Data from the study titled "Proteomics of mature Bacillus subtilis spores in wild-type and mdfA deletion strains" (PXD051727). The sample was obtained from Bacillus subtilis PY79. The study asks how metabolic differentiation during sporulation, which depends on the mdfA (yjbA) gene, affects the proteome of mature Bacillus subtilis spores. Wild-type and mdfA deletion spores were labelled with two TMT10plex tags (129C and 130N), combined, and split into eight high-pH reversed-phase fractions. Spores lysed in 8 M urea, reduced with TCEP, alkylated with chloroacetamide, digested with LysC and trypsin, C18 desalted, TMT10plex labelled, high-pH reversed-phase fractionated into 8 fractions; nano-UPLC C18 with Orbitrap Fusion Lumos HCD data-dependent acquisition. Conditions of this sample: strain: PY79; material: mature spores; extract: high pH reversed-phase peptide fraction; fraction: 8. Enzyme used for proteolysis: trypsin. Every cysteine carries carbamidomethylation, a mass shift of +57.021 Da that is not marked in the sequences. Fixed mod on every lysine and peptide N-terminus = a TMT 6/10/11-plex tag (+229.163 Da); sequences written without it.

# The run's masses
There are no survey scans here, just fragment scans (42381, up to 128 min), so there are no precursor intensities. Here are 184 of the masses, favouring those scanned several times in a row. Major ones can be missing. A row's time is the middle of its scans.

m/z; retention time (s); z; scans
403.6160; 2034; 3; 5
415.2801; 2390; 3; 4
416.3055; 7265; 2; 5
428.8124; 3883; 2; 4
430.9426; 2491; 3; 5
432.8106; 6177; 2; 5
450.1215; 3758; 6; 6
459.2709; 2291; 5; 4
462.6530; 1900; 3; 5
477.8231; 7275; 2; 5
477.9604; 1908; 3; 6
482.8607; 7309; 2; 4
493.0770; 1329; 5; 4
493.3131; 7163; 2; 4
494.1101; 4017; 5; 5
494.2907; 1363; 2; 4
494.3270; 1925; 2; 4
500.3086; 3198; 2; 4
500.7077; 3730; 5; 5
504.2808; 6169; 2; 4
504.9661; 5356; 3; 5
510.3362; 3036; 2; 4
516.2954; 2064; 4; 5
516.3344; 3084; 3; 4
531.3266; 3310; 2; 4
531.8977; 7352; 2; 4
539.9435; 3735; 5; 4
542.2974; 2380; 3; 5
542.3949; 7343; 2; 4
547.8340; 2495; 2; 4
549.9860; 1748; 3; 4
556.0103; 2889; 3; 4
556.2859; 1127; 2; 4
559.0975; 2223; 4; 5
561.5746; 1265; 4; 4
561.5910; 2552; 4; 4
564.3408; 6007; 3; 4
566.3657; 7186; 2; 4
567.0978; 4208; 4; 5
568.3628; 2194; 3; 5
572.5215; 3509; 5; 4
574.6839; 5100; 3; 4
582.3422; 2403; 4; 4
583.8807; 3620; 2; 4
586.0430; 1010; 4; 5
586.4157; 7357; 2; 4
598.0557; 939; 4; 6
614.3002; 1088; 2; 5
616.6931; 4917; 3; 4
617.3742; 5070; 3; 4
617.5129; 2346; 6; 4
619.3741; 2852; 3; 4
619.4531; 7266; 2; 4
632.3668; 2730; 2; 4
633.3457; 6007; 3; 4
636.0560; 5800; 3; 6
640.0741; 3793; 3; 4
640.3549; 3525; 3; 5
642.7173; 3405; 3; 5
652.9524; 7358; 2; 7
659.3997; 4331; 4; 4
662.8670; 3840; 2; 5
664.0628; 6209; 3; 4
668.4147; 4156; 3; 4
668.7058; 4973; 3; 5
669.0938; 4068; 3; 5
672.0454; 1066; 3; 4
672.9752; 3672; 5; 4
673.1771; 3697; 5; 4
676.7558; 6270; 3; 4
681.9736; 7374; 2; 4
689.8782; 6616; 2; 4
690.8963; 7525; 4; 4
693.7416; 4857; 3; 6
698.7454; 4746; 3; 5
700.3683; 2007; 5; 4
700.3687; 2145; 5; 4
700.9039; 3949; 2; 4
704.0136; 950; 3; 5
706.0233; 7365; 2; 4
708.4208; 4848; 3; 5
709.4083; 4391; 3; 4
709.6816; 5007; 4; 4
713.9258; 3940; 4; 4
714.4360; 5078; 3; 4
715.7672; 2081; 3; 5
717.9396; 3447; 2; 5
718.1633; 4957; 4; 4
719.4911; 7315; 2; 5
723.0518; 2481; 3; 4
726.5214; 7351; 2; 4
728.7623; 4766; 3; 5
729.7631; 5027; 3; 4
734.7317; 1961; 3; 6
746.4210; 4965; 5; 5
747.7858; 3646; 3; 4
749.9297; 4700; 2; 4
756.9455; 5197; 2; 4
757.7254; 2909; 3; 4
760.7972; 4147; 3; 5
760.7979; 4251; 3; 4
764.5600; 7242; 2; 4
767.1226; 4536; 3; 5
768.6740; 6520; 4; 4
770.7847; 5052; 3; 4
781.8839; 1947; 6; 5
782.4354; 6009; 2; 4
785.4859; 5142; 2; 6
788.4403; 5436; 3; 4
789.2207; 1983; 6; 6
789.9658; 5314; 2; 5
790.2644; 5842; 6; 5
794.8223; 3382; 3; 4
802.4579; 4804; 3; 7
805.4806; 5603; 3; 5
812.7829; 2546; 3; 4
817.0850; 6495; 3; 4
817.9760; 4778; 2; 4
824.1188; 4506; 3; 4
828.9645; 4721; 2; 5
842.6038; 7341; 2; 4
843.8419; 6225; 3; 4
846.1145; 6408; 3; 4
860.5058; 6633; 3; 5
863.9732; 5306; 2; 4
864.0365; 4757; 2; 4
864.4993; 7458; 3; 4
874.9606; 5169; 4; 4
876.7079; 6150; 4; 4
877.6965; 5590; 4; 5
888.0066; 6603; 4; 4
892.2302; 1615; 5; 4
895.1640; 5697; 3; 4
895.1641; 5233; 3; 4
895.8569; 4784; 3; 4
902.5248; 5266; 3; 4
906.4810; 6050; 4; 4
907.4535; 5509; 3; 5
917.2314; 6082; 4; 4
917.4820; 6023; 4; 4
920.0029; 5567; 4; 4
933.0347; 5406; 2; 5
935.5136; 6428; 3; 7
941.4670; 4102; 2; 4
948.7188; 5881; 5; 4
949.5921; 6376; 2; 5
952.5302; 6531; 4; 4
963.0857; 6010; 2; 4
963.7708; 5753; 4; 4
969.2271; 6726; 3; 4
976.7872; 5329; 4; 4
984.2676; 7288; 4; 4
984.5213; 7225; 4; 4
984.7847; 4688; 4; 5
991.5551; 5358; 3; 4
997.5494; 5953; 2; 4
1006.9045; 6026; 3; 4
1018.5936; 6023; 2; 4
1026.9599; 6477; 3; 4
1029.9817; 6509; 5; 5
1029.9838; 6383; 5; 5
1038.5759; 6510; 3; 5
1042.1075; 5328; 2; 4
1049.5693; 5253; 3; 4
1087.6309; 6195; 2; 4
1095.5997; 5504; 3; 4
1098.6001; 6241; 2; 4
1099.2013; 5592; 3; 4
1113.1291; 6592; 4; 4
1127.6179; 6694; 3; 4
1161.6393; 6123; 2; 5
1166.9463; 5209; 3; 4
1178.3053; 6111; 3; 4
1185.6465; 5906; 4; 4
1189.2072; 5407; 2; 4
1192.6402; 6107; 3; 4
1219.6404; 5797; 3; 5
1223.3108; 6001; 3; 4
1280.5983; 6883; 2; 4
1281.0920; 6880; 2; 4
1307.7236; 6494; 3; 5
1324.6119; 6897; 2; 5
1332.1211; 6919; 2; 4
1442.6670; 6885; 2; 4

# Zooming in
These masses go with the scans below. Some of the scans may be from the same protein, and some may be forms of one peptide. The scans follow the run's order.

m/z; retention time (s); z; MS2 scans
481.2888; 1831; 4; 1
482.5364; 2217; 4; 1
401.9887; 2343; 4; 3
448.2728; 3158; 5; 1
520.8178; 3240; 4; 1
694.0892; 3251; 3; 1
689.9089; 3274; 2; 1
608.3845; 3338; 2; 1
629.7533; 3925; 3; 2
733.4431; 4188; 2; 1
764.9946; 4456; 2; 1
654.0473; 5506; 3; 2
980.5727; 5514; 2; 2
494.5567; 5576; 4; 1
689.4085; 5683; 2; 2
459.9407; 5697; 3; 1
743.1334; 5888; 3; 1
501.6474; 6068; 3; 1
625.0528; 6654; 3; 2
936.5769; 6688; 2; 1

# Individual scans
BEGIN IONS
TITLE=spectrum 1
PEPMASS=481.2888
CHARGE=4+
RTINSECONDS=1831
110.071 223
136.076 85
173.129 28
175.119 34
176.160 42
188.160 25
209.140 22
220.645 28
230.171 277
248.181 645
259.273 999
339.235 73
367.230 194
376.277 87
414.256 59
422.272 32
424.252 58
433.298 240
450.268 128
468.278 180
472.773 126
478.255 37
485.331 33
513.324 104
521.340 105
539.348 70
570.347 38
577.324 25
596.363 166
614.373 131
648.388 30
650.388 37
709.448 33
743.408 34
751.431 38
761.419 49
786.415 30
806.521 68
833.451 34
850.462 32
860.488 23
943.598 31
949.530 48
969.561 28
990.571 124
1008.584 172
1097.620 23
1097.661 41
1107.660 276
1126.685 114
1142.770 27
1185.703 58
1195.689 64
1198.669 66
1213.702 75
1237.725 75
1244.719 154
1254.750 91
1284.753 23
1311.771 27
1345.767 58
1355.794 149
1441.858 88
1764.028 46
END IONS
Fragment matches: no ion series assigned
Proposed peptide: none found

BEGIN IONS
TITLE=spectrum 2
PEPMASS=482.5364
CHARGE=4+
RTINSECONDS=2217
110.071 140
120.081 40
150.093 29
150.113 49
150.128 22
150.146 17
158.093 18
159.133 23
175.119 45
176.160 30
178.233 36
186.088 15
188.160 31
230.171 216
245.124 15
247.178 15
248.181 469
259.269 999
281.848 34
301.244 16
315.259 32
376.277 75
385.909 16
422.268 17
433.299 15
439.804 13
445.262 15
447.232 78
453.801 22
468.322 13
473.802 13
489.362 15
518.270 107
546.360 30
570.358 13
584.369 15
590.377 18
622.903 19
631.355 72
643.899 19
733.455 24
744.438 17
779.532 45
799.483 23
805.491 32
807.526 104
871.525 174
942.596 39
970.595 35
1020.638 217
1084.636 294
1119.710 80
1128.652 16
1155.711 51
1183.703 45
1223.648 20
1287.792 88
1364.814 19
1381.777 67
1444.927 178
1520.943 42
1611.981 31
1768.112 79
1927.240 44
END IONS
Fragment matches: immonium H = 110.071, y1-NH3 = 158.093, y1 = 175.119, int AGG = 186.088, cleaved tag = 230.171, y2-NH3 = 245.124, y5 = 447.232, y6 = 518.270, y7 = 631.355, y8 = 744.438, b3-CH4SO = 807.526, b3 = 871.525, a4 = 942.596, b4 = 970.595, b5-CH4SO = 1020.638, b5 = 1084.636, b6-CH4SO = 1119.710, a6 = 1155.711, b6 = 1183.703
Proposed peptide: M[+15.9949]KHVNVLLAGGASR (very high)
From: Probable molybdenum cofactor guanylyltransferase (mobA, O31701)

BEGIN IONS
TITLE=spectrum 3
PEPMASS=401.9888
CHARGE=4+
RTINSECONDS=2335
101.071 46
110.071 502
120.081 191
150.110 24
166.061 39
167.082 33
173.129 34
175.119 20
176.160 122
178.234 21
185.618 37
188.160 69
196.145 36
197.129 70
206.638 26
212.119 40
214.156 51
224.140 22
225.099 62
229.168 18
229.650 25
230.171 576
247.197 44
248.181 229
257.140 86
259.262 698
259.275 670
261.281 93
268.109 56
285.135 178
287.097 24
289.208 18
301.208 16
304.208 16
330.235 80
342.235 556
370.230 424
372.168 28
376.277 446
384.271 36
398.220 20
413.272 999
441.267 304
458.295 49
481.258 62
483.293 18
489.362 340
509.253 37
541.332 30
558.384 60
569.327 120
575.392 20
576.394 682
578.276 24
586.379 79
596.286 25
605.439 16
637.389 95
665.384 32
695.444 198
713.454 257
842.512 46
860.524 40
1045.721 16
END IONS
Fragment matches: no ion series assigned
Proposed peptide: not identified

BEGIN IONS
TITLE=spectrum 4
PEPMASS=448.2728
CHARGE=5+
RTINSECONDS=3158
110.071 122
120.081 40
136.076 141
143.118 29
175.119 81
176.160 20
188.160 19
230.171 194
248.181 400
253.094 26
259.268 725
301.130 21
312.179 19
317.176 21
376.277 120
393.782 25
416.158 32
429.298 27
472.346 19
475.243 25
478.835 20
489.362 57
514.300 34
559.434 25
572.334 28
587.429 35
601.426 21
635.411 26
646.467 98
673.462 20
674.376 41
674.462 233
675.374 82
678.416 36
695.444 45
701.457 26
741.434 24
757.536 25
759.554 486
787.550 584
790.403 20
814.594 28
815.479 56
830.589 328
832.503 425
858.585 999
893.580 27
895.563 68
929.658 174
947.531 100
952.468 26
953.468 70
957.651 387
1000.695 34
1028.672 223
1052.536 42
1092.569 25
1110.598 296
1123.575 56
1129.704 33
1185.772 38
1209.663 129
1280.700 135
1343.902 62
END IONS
Fragment matches: immonium H = 110.071, immonium Y = 136.076, y1 = 175.119, cleaved tag = 230.171, int N[+0.9840]H = 253.094, int HY = 301.130, int YN[+0.9840]H = 416.158, a1 = 559.434, b1 = 587.429, a2 = 646.467, b2 = 674.462, y3-NH3 = 678.416, y3 = 695.444, a3 = 759.554, b3 = 787.550, y4-NH3 = 815.479, a4 = 830.589, y4 = 832.503, b4 = 858.585, a5 = 929.658, y5 = 947.531, b5 = 957.651, y6 = 1110.598, y7 = 1209.663, y8 = 1280.700
Proposed peptide: KSLAVAVYN[+0.9840]HYKR (very high)
From: ATP-dependent Clp protease ATP-binding subunit ClpX (clpX, P50866)

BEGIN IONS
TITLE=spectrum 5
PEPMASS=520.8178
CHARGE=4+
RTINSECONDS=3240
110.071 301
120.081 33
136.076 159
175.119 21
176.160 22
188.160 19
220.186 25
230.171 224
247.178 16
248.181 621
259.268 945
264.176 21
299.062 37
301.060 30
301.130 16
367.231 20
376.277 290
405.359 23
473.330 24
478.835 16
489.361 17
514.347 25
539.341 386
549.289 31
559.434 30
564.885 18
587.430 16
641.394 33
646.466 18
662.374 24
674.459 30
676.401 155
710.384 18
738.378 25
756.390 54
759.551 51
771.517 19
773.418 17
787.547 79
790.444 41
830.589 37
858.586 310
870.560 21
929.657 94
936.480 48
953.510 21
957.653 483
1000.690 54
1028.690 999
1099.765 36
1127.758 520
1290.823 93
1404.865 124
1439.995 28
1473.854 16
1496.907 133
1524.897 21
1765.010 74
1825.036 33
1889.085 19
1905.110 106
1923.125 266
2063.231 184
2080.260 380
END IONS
Relative to scan 4, this peptide measures about 157.09 Da lighter. The peaks in common include that scan's b1, b2, b3, b4 and b5. Shifted by that mass: scan 4's y5 to 790.444 (y4 here), y6 to 953.510 (y5 here).
Fragment matches: immonium H = 110.071, immonium Y = 136.076, cleaved tag = 230.171, int HY = 301.130, y1 = 376.277, y2 = 539.341, a1 = 559.434, b1 = 587.430, a2 = 646.466, b2 = 674.459, y3 = 676.401, a3 = 759.551, y4-NH3 = 773.418, b3 = 787.547, y4 = 790.444, a4 = 830.589, b4 = 858.586, a5 = 929.657, y5-NH3 = 936.480, y5 = 953.510, b5 = 957.653, a6 = 1000.690, b6 = 1028.690, a7 = 1099.765, b7 = 1127.758, b8 = 1290.823, b9 = 1404.865, b10-NH3 = 1524.897, precursor = 2080.260
Proposed peptide: KSLAVAVYNHYK (very high)
From: ATP-dependent Clp protease ATP-binding subunit ClpX (clpX, P50866)

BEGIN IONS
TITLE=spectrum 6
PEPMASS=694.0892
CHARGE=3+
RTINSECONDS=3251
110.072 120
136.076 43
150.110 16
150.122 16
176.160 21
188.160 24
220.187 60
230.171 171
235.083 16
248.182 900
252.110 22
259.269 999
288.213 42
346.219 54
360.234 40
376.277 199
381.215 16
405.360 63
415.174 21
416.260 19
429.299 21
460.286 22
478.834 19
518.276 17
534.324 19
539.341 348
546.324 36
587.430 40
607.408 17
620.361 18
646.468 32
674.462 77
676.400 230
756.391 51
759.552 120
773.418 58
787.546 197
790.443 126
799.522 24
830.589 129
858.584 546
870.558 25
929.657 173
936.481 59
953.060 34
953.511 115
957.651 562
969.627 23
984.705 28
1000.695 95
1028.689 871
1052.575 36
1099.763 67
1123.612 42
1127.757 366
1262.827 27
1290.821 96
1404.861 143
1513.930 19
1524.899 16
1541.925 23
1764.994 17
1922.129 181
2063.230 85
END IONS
The same neutral mass as scan 5, at another charge and at about the same time. Recurring here: that scan's b7, b8, b9, y1, y2, y3, y4 and y5.
Fragment matches: immonium H = 110.072, immonium Y = 136.076, cleaved tag = 230.171, int NH = 252.110, y1 = 376.277, int YNH = 415.174, y6-NH3(2+) = 518.276, y2 = 539.341, b1 = 587.430, a2 = 646.468, b2 = 674.462, y3 = 676.400, a3 = 759.552, y4-NH3 = 773.418, b3 = 787.546, y4 = 790.443, a4 = 830.589, b4 = 858.584, a5 = 929.657, y5-NH3 = 936.481, y5 = 953.511, b5 = 957.651, a6 = 1000.695, b6 = 1028.689, y6 = 1052.575, a7 = 1099.763, y7 = 1123.612, b7 = 1127.757, a8 = 1262.827, b8 = 1290.821, b9 = 1404.861, a10 = 1513.930, b10-NH3 = 1524.899, b10 = 1541.925
Proposed peptide: KSLAVAVYNHYK (very high)
From: ATP-dependent Clp protease ATP-binding subunit ClpX (clpX, P50866)

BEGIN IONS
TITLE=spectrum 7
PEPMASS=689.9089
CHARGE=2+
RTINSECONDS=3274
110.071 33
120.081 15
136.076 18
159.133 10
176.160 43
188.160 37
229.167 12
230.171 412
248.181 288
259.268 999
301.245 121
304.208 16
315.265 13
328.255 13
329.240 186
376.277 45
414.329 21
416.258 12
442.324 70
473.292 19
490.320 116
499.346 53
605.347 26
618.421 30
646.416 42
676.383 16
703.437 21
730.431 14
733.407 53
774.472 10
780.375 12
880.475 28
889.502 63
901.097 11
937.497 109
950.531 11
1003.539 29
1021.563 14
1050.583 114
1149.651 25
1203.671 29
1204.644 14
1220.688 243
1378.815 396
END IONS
Fragment matches: immonium F = 120.081, cleaved tag = 230.171, a1 = 301.245, b1 = 329.240, y1 = 376.277, a2 = 414.329, b2 = 442.324, y2-NH3 = 473.292, y2 = 490.320, b3 = 499.346, y3 = 605.347, a4 = 618.421, b4 = 646.416, y4 = 676.383, b5 = 703.437, y5 = 733.407, b6 = 774.472, y6 = 880.475, b7 = 889.502, y7 = 937.497, b8 = 1003.539, y8 = 1050.583, precursor = 1378.815
Proposed peptide: VIGFGADNK (very high)
From: ATP-dependent Clp protease ATP-binding subunit ClpX (clpX, P50866)

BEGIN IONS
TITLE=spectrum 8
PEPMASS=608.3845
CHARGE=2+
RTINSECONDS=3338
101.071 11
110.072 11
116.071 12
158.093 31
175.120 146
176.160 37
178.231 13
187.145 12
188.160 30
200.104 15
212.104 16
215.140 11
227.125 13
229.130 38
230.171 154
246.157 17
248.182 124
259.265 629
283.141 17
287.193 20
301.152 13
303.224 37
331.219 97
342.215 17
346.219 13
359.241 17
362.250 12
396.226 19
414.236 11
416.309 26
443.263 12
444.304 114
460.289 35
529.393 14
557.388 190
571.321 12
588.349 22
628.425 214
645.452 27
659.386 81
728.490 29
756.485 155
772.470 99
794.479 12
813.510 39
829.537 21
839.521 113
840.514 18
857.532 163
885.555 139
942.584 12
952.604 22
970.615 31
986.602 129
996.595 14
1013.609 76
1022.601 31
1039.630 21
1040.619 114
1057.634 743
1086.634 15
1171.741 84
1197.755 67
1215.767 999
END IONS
Fragment matches: immonium Q = 101.071, y1-NH3 = 158.093, y1 = 175.120, y2-NH3 = 229.130, cleaved tag = 230.171, y2 = 246.157, int AQT-H2O = 283.141, int AQT = 301.152, a1 = 303.224, b1 = 331.219, y3-NH3 = 342.215, y3 = 359.241, int LAQT = 414.236, a2 = 416.309, y4-NH3 = 443.263, b2 = 444.304, y4 = 460.289, a3 = 529.393, b3 = 557.388, y5-NH3 = 571.321, y5 = 588.349, b4 = 628.425, y6 = 659.386, a5 = 728.490, b5 = 756.485, y7 = 772.470, a6 = 829.537, b6-H2O = 839.521, b6-NH3 = 840.514, b6 = 857.532, y8 = 885.555, b7-H2O = 952.604, b7 = 970.615, precursor = 1215.767
Proposed peptide: TLLAQTLAR (very high)
From: ATP-dependent Clp protease ATP-binding subunit ClpX (clpX, P50866)

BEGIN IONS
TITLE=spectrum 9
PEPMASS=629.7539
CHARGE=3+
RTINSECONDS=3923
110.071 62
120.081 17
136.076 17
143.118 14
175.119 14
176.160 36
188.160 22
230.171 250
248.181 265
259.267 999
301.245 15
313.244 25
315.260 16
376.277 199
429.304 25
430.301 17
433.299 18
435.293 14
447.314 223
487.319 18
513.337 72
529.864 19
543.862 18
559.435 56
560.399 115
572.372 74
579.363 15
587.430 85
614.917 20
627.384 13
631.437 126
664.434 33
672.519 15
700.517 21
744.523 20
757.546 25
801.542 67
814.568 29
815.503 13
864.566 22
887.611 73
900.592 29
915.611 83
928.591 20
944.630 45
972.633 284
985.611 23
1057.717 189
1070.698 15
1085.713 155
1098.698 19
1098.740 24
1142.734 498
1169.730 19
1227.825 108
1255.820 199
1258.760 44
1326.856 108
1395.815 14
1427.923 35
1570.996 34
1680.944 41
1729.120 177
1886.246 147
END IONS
Fragment matches: cleaved tag = 230.171, y1 = 376.277, y2-H2O = 429.304, y2 = 447.314, a1 = 559.435, y3 = 560.399, b1 = 587.430, y4 = 631.437, a2 = 672.519, b2 = 700.517, y5 = 744.523, y6 = 801.542, a5 = 887.611, b5 = 915.611, a6 = 944.630, b6 = 972.633, a7 = 1057.717, b7 = 1085.713, b8 = 1142.734, a9 = 1227.825, b9 = 1255.820, b10 = 1326.856, precursor = 1886.246
Proposed peptide: KLGGTGLGLAIAK picked at isotope +1 (very high)
From: Sensor histidine kinase WalK (walK, Q45614)

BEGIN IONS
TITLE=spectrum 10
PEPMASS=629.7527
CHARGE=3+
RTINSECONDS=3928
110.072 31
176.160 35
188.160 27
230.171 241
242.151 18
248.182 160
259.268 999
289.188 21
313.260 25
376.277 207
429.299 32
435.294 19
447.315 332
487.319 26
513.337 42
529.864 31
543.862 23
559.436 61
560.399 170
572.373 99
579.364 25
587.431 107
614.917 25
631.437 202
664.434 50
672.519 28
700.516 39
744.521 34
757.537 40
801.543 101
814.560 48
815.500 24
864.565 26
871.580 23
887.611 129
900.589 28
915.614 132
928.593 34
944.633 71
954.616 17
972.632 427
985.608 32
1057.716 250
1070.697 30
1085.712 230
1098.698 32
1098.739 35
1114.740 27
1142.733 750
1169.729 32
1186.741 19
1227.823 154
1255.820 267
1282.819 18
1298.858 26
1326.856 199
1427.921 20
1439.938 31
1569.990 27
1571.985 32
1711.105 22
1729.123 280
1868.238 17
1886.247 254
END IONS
Fragment matches: cleaved tag = 230.171, int GLA = 242.151, y1 = 376.277, y2 = 447.315, a1 = 559.436, y3 = 560.399, b1 = 587.431, y4 = 631.437, a2 = 672.519, b2 = 700.516, y5 = 744.521, b3 = 757.537, y6 = 801.543, b4 = 814.560, a5 = 887.611, b5 = 915.614, a6 = 944.633, b6-H2O = 954.616, b6 = 972.632, a7 = 1057.716, b7 = 1085.712, a8 = 1114.740, b8 = 1142.733, y11 = 1186.741, a9 = 1227.823, b9 = 1255.820, a10 = 1298.858, b10 = 1326.856, b11 = 1439.938, precursor = 1886.247
Proposed peptide: KLGGTGLGLAIAK picked at isotope +1 (very high)
From: Sensor histidine kinase WalK (walK, Q45614)

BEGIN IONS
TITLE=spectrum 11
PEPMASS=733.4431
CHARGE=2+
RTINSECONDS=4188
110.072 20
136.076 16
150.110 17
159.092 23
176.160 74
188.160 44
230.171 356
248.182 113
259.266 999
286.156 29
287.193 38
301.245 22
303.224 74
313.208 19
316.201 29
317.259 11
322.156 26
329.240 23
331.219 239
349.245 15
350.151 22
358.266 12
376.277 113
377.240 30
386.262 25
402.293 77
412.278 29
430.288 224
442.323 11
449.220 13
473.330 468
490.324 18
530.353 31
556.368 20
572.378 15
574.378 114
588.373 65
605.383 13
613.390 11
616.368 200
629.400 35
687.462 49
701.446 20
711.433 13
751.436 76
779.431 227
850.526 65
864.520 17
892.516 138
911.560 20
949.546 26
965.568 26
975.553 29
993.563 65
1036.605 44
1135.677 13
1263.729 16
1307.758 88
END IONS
Fragment matches: immonium Y = 136.076, immonium W = 159.092, cleaved tag = 230.171, int VW = 286.156, a1 = 303.224, int WY-CO = 322.156, b1 = 331.219, int WY = 350.151, y1-H2O = 358.266, y1 = 376.277, a2 = 402.293, b2-H2O = 412.278, b2 = 430.288, int VWY = 449.220, y2 = 473.330, y3-H2O = 556.368, y3 = 574.378, a3 = 588.373, b3 = 616.368, y4 = 687.462, a4 = 751.436, b4 = 779.431, y5 = 850.526, a5 = 864.520, b5 = 892.516, a6 = 965.568, b6-H2O = 975.553, b6 = 993.563, y6 = 1036.605, y7 = 1135.677
Proposed peptide: TVWYLTPK (very high)
From: Putative transport protein YrrI (yrrI, O34472)

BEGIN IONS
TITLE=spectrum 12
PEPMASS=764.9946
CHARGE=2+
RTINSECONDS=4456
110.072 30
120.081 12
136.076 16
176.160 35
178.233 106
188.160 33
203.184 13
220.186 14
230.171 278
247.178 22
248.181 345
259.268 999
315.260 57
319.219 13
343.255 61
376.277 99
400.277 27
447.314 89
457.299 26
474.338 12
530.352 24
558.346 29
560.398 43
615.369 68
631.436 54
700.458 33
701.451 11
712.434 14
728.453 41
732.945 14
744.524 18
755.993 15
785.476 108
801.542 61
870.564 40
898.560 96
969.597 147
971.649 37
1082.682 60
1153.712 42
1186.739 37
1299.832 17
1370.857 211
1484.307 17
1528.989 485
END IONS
Fragment matches: cleaved tag = 230.171, a1 = 315.260, b1 = 343.255, y1 = 376.277, b2 = 400.277, y2 = 447.314, b3 = 457.299, a4 = 530.352, b4 = 558.346, y3 = 560.398, b5 = 615.369, y4 = 631.436, a6 = 700.458, b6 = 728.453, y5 = 744.524, precursor-H2O(2+) = 755.993, b7 = 785.476, y6 = 801.542, a8 = 870.564, b8 = 898.560, b9 = 969.597, y8 = 971.649, b10 = 1082.682, b11 = 1153.712, y11 = 1186.739, precursor = 1528.989
Proposed peptide: LGGTGLGLAIAK (very high)
From: Sensor histidine kinase WalK (walK, Q45614)

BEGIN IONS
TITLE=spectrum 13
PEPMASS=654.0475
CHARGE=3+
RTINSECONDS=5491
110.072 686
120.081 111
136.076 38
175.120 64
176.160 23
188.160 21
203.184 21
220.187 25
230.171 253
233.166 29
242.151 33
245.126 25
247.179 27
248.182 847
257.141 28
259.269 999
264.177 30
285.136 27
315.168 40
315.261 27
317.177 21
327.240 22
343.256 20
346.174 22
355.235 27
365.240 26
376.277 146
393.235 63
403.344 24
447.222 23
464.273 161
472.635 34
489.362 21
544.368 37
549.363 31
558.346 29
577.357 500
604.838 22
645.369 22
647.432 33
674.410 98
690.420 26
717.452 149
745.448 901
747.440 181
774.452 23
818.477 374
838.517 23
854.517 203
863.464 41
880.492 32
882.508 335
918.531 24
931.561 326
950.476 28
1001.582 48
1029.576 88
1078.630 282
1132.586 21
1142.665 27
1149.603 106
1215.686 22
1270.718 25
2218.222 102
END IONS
Fragment matches: immonium H = 110.072, immonium F = 120.081, immonium Y = 136.076, y1 = 175.120, cleaved tag = 230.171, int IAG = 242.151, y2-NH3 = 245.126, int HF-CO = 257.141, int HF = 285.136, y3-NH3 = 346.174, int IAGI = 355.235, a1 = 365.240, b1 = 393.235, y4-NH3 = 447.222, b2 = 464.273, a3 = 549.363, b3 = 577.357, b4 = 674.410, y6 = 690.420, a5 = 717.452, b5 = 745.448, y7 = 747.440, y8 = 818.477, a6 = 854.517, b6 = 882.508, y9 = 931.561, a7 = 1001.582, b7 = 1029.576, y10 = 1078.630, b8 = 1142.665, y11 = 1215.686, b10 = 1270.718
Proposed peptide: YALPAHFIAGILTTSR (very high)
From: Uncharacterized transporter YwkB (ywkB, P45869)

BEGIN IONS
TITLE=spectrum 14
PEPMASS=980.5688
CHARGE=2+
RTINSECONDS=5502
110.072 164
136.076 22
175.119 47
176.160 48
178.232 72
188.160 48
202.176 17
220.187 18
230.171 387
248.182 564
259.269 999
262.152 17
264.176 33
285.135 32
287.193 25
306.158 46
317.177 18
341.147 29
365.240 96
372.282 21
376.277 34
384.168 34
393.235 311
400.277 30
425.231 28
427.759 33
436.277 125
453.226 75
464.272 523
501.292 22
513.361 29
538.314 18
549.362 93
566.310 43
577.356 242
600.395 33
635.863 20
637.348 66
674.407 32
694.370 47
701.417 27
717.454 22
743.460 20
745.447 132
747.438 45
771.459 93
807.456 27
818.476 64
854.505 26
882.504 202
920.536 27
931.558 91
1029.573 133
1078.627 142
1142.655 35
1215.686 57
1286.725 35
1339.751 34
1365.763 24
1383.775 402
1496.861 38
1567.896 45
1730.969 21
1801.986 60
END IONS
Same neutral mass as scan 13, at another charge and at about the same time. The peaks in common include that scan's b7, b8, y1, y7, y8, y9, y10 and y11.
Fragment matches: immonium H = 110.072, immonium Y = 136.076, y1 = 175.119, cleaved tag = 230.171, y2 = 262.152, int HF = 285.135, int PAH = 306.158, a1 = 365.240, b1 = 393.235, a2 = 436.277, int PAHF = 453.226, b2 = 464.272, a3 = 549.362, int PAHFI = 566.310, b3 = 577.356, b10(2+) = 635.863, int PAHFIA = 637.348, b4 = 674.407, a5 = 717.454, b5 = 745.447, y7 = 747.438, y8 = 818.476, a6 = 854.505, b6 = 882.504, y9 = 931.558, b7 = 1029.573, y10 = 1078.627, b8 = 1142.655, y11 = 1215.686, y12 = 1286.725, y15 = 1567.896
Proposed peptide: YALPAHFIAGILTTSR (very high)
From: Uncharacterized transporter YwkB (ywkB, P45869)

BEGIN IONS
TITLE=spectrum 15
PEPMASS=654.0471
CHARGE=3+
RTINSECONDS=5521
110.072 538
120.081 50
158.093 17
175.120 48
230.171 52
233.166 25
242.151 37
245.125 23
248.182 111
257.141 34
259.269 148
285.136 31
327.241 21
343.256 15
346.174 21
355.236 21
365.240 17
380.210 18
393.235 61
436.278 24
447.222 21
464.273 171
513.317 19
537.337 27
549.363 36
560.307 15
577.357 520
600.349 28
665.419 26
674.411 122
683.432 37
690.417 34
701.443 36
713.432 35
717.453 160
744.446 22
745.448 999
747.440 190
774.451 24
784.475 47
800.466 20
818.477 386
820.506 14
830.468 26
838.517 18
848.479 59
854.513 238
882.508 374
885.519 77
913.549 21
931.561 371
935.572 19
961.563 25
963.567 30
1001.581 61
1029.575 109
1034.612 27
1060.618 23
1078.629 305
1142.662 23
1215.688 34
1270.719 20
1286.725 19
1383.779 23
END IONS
The same precursor as scan 13. Recurring here: that scan's b10, y1, y6, y7, y8, y9, y10 and y11.
Fragment matches: immonium H = 110.072, immonium F = 120.081, y1-NH3 = 158.093, y1 = 175.120, cleaved tag = 230.171, int IAG = 242.151, y2-NH3 = 245.125, int HF-CO = 257.141, int HF = 285.136, y3-NH3 = 346.174, int IAGI = 355.236, a1 = 365.240, b1 = 393.235, a2 = 436.278, y4-NH3 = 447.222, b2 = 464.273, a3 = 549.363, y5-NH3 = 560.307, b3 = 577.357, b4 = 674.411, y6 = 690.417, a5 = 717.453, b5 = 745.448, y7 = 747.440, y8-H2O = 800.466, y8 = 818.477, a6 = 854.513, b6 = 882.508, y9-H2O = 913.549, y9 = 931.561, a7 = 1001.581, b7 = 1029.575, y10-H2O = 1060.618, y10 = 1078.629, b8 = 1142.662, y11 = 1215.688, b10 = 1270.719, y12 = 1286.725
Proposed peptide: YALPAHFIAGILTTSR (very high)
From: Uncharacterized transporter YwkB (ywkB, P45869)

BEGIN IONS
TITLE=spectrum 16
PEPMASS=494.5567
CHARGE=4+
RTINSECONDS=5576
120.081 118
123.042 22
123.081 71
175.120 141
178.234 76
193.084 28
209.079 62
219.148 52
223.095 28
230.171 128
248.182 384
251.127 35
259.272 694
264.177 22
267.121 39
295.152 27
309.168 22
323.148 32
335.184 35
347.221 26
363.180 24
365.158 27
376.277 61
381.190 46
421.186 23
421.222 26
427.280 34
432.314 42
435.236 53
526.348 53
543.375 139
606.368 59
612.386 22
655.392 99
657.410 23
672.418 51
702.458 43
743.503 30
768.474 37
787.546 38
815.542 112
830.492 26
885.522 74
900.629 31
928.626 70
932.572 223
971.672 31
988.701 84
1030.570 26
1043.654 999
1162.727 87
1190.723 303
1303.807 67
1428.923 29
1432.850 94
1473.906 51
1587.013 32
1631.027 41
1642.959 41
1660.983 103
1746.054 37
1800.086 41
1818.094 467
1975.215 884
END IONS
Fragment matches: immonium F = 120.081, y1 = 175.120, cleaved tag = 230.171, y3-NH3 = 427.280, y4-NH3 = 526.348, y4 = 543.375, y5-NH3 = 655.392, y5 = 672.418, b2 = 702.458, y6-NH3 = 768.474, a3 = 787.546, b3 = 815.542, a4 = 900.629, b4 = 928.626, y7 = 932.572, y8-NH3 = 1030.570, b5 = 1043.654, a6 = 1162.727, b6 = 1190.723, b7 = 1303.807, b8 = 1432.850, y11 = 1631.027, precursor = 1975.215
Proposed peptide: DKLLDFIEVLRR (very high)
From: Uncharacterized metallophosphoesterase-like protein YydB (yydB, Q45600)

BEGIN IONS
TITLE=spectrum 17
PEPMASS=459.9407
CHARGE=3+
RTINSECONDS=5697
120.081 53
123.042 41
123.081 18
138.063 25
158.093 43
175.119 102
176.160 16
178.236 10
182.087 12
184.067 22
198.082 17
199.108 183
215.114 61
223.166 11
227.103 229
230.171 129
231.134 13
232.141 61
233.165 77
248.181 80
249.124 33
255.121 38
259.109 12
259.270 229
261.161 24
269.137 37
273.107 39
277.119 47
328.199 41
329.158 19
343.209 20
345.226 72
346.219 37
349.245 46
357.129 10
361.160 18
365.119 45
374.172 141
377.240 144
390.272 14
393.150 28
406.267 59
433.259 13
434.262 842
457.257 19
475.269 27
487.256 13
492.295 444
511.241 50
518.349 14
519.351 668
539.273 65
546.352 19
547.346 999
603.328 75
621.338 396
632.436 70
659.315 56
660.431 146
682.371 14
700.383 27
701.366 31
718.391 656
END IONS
Fragment matches: immonium F = 120.081, y1-NH3 = 158.093, y1 = 175.119, int PE-CO = 199.108, y2-NH3 = 215.114, int PE = 227.103, cleaved tag = 230.171, y2 = 232.141, int FI-CO = 233.165, int EF-CO = 249.124, int EF-H2O = 259.109, int FI = 261.161, int EF = 277.119, y3-NH3 = 328.199, y3 = 345.226, a1 = 349.245, int PEF = 374.172, b1 = 377.240, a2 = 406.267, b2 = 434.262, y4-NH3 = 475.269, int IPEF = 487.256, y4 = 492.295, a3 = 519.351, b3 = 547.346, y5-H2O = 603.328, y5 = 621.338, a4 = 632.436, b4 = 660.431, y6-H2O = 700.383, y6-NH3 = 701.366, y6 = 718.391
Proposed peptide: FGLIPEFIGR (very high)
From: ATP-dependent Clp protease ATP-binding subunit ClpX (clpX, P50866)

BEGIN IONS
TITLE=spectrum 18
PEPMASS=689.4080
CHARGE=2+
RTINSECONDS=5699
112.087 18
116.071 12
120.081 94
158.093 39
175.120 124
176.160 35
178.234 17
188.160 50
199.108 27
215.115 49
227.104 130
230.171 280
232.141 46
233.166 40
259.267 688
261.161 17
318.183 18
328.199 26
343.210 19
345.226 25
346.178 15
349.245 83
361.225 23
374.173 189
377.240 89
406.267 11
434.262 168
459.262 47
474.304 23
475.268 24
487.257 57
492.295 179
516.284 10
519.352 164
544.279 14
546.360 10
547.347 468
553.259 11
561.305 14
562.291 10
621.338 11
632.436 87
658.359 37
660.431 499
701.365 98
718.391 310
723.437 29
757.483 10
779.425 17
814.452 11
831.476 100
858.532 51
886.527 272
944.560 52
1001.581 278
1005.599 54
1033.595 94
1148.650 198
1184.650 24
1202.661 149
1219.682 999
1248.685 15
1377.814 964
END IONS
The same neutral mass as scan 17, in a different charge state and at about the same time. The peaks in common include scan 17's b3, b4, y1, y2, y3, y4, y5 and y6.
Fragment matches: immonium R-NH3 = 112.087, immonium F = 120.081, y1-NH3 = 158.093, y1 = 175.120, int PE-CO = 199.108, y2-NH3 = 215.115, int PE = 227.104, cleaved tag = 230.171, y2 = 232.141, int FI-CO = 233.166, int FI = 261.161, int FIG = 318.183, y3-NH3 = 328.199, y3 = 345.226, a1 = 349.245, int PEF = 374.173, b1 = 377.240, a2 = 406.267, b2 = 434.262, y4-NH3 = 475.268, int IPEF = 487.257, y4 = 492.295, a3 = 519.352, int PEFIG = 544.279, b3 = 547.347, y5 = 621.338, a4 = 632.436, b4 = 660.431, y6-NH3 = 701.365, y6 = 718.391, b5 = 757.483, y7-NH3 = 814.452, y7 = 831.476, a6 = 858.532, b6 = 886.527, y8 = 944.560, y9 = 1001.581, a7 = 1005.599, b7 = 1033.595, precursor = 1377.814
Proposed peptide: FGLIPEFIGR (very high)
From: ATP-dependent Clp protease ATP-binding subunit ClpX (clpX, P50866)

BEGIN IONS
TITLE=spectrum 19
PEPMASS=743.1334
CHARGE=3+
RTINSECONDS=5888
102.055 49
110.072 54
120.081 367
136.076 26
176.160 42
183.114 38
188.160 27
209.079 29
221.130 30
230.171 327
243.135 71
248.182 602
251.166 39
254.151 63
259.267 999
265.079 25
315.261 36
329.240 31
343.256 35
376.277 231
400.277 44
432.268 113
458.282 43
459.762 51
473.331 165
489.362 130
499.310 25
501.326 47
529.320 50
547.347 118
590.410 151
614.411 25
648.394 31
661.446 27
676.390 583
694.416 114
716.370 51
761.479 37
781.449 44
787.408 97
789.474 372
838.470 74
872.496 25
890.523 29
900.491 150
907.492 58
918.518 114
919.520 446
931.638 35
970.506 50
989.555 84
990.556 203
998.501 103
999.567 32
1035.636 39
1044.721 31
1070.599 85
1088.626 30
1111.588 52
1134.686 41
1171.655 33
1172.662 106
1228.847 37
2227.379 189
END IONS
Fragment matches: immonium E = 102.055, cleaved tag = 230.171, a1 = 315.261, b1 = 343.256, y1 = 376.277, b2 = 458.282, y2 = 473.331, b4 = 716.370, b5 = 787.408, a6 = 872.496, b6 = 900.491, y4 = 931.638, b7 = 999.567, y5 = 1044.721, b8 = 1070.599, y7 = 1228.847
Proposed peptide: LDEEALVAILTKPK (high)
From: ATP-dependent Clp protease ATP-binding subunit ClpX (clpX, P50866)

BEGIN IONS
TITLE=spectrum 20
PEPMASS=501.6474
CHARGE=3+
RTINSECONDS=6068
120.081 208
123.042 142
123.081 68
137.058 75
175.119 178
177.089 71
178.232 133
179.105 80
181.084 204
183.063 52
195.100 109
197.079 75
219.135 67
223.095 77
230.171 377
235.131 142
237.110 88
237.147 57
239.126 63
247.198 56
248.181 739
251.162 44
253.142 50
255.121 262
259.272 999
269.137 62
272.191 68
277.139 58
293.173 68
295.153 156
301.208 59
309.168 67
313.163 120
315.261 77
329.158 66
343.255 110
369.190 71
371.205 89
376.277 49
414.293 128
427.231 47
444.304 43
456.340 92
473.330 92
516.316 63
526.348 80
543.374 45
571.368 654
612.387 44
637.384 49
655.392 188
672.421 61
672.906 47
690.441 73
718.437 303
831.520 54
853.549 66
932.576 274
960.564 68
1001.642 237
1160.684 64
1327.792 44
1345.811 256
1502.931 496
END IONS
Relative to scan 16, the neutral mass is about 472.28 Da lighter. Shared peaks include that scan's y1, y4, y5 and y7. Shifted by that mass: that scan's b3 to 343.255 (b1 here), b4 to 456.340 (b2 here), b5 to 571.368 (b3 here), b6 to 718.437 (b4 here), b7 to 831.520 (b5 here).
Fragment matches: immonium F = 120.081, y1 = 175.119, cleaved tag = 230.171, y4(2+) = 272.191, a1 = 315.261, b1 = 343.255, y3 = 444.304, b2 = 456.340, y4-NH3 = 526.348, y4 = 543.374, b3 = 571.368, y5-NH3 = 655.392, y5 = 672.421, a4 = 690.441, b4 = 718.437, b5 = 831.520, y7 = 932.576, b6 = 960.564, y9 = 1160.684, precursor = 1502.931
Proposed peptide: LLDFIEVLRR (very high)
From: Uncharacterized metallophosphoesterase-like protein YydB (yydB, Q45600)

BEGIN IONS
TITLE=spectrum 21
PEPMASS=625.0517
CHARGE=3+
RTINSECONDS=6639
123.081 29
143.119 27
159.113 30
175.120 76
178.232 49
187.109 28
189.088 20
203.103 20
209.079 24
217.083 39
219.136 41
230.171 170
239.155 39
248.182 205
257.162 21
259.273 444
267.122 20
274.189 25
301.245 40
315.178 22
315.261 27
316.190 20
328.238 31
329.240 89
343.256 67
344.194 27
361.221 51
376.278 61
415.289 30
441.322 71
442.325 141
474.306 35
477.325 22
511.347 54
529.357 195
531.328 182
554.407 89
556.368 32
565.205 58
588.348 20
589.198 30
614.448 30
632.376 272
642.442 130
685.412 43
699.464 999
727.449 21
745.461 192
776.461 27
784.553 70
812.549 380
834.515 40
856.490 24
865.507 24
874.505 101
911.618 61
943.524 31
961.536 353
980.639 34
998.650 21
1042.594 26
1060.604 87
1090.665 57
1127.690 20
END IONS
Fragment matches: int VS-CO = 159.113, y1 = 175.120, int VS = 187.109, int SE-CO = 189.088, int SE = 217.083, cleaved tag = 230.171, y2-NH3 = 257.162, y2 = 274.189, a1 = 301.245, b1 = 329.240, y3-NH3 = 344.194, y3 = 361.221, b2 = 442.325, y4 = 474.306, b3-H2O = 511.347, b3 = 529.357, y5 = 531.328, a4 = 614.448, y6 = 632.376, b4 = 642.442, b5 = 699.464, y7-H2O = 727.449, y7 = 745.461, a6 = 784.553, b6 = 812.549, y8-H2O = 856.490, y8 = 874.505, b7 = 911.618, y9-H2O = 943.524, y9 = 961.536, b8-H2O = 980.639, b8 = 998.650, y10-H2O = 1042.594, y10 = 1060.604, b9 = 1127.690
Proposed peptide: VISIGIVSELTGLSVR picked at isotope +1 (very high)
From: HTH-type transcriptional regulator TnrA (tnrA, Q45666)

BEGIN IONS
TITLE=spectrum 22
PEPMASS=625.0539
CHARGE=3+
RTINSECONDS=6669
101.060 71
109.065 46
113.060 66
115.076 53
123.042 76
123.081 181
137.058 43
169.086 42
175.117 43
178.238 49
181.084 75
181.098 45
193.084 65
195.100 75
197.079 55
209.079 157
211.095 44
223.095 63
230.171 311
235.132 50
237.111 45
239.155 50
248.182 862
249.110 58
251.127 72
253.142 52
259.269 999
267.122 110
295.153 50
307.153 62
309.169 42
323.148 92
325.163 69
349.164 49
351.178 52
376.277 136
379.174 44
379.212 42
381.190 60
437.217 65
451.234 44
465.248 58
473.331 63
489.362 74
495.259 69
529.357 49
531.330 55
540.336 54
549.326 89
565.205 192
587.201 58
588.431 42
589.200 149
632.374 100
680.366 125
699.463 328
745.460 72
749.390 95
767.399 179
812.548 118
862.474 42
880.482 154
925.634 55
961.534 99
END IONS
Fragment matches: y1 = 175.117, cleaved tag = 230.171, b3 = 529.357, y5 = 531.330, y6 = 632.374, b5 = 699.463, y7 = 745.460, b6 = 812.548, y9 = 961.534
Proposed peptide: VISIGIVSELTGLSVR picked at isotope +1 (high)
From: HTH-type transcriptional regulator TnrA (tnrA, Q45666)

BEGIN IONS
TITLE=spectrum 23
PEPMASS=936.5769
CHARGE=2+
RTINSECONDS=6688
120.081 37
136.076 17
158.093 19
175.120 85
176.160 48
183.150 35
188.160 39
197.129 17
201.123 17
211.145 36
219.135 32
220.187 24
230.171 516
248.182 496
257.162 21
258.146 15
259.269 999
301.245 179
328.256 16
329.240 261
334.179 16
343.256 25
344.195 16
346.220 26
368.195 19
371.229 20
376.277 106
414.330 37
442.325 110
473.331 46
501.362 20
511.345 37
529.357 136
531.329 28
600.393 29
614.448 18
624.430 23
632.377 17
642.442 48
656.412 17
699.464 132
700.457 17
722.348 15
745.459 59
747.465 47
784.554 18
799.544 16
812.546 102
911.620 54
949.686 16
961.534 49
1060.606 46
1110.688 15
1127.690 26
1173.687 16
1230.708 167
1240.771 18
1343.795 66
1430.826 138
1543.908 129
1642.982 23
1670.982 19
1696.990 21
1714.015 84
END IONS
Fragment matches: y1-NH3 = 158.093, y1 = 175.120, int IS = 201.123, cleaved tag = 230.171, y2-NH3 = 257.162, int SIG = 258.146, a1 = 301.245, b1 = 329.240, y3-NH3 = 344.195, int ISIG = 371.229, a2 = 414.330, b2 = 442.325, a3 = 501.362, b3-H2O = 511.345, b3 = 529.357, y5 = 531.329, a4 = 614.448, b4-H2O = 624.430, y6 = 632.377, b4 = 642.442, b5 = 699.464, y7 = 745.459, a6 = 784.554, b6 = 812.546, b7 = 911.620, y9 = 961.534, y10 = 1060.606, b9 = 1127.690, y11 = 1173.687, y12 = 1230.708, b10 = 1240.771, y13 = 1343.795, y14 = 1430.826, y15 = 1543.908
Proposed peptide: VISIGIVSELTGLSVR (high)
From: HTH-type transcriptional regulator TnrA (tnrA, Q45666)

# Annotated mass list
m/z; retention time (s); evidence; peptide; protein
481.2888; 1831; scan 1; unknown; -
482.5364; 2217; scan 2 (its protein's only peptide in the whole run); M[+15.9949]KHVNVLLAGGASR; mobA (rests on one peptide)
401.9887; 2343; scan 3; unknown; -
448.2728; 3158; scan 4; KSLAVAVYN[+0.9840]HYKR; clpX
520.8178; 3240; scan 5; KSLAVAVYNHYK; clpX
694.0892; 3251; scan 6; KSLAVAVYNHYK; clpX
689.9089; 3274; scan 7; VIGFGADNK; clpX
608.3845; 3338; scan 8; TLLAQTLAR; clpX
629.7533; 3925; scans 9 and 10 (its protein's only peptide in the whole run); KLGGTGLGLAIAK picked at isotope +1; walK (rests on one peptide)
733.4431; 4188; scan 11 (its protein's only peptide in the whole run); TVWYLTPK; yrrI (rests on one peptide)
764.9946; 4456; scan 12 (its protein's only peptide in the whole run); LGGTGLGLAIAK; walK (rests on one peptide)
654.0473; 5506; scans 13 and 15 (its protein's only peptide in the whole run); YALPAHFIAGILTTSR; ywkB (rests on one peptide)
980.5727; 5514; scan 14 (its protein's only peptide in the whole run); YALPAHFIAGILTTSR; ywkB (rests on one peptide)
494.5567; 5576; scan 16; DKLLDFIEVLRR; yydB
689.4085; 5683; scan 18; FGLIPEFIGR; clpX
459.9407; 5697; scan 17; FGLIPEFIGR; clpX
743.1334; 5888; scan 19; LDEEALVAILTKPK; clpX
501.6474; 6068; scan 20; LLDFIEVLRR; yydB
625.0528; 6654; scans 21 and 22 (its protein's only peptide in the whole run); VISIGIVSELTGLSVR picked at isotope +1; tnrA (rests on one peptide)
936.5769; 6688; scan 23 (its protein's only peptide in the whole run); VISIGIVSELTGLSVR; tnrA (rests on one peptide)

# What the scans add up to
- Scans 4, 5, 6, 7, 8, 17, 18 and 19: 6 peptides of ATP-dependent Clp protease ATP-binding subunit ClpX (clpX, P50866). These scans cover residues 83-95, 123-131, 263-271, 292-301 and 311-324 of its 420 residues.
- Scans 9, 10 and 12: 2 peptides of Sensor histidine kinase WalK (walK, Q45614). These scans cover residues 560-572 of its 611 residues.
- Scans 16 and 20: 2 peptides of Uncharacterized metallophosphoesterase-like protein YydB (yydB, Q45600). These scans cover residues 25-36 of its 481 residues.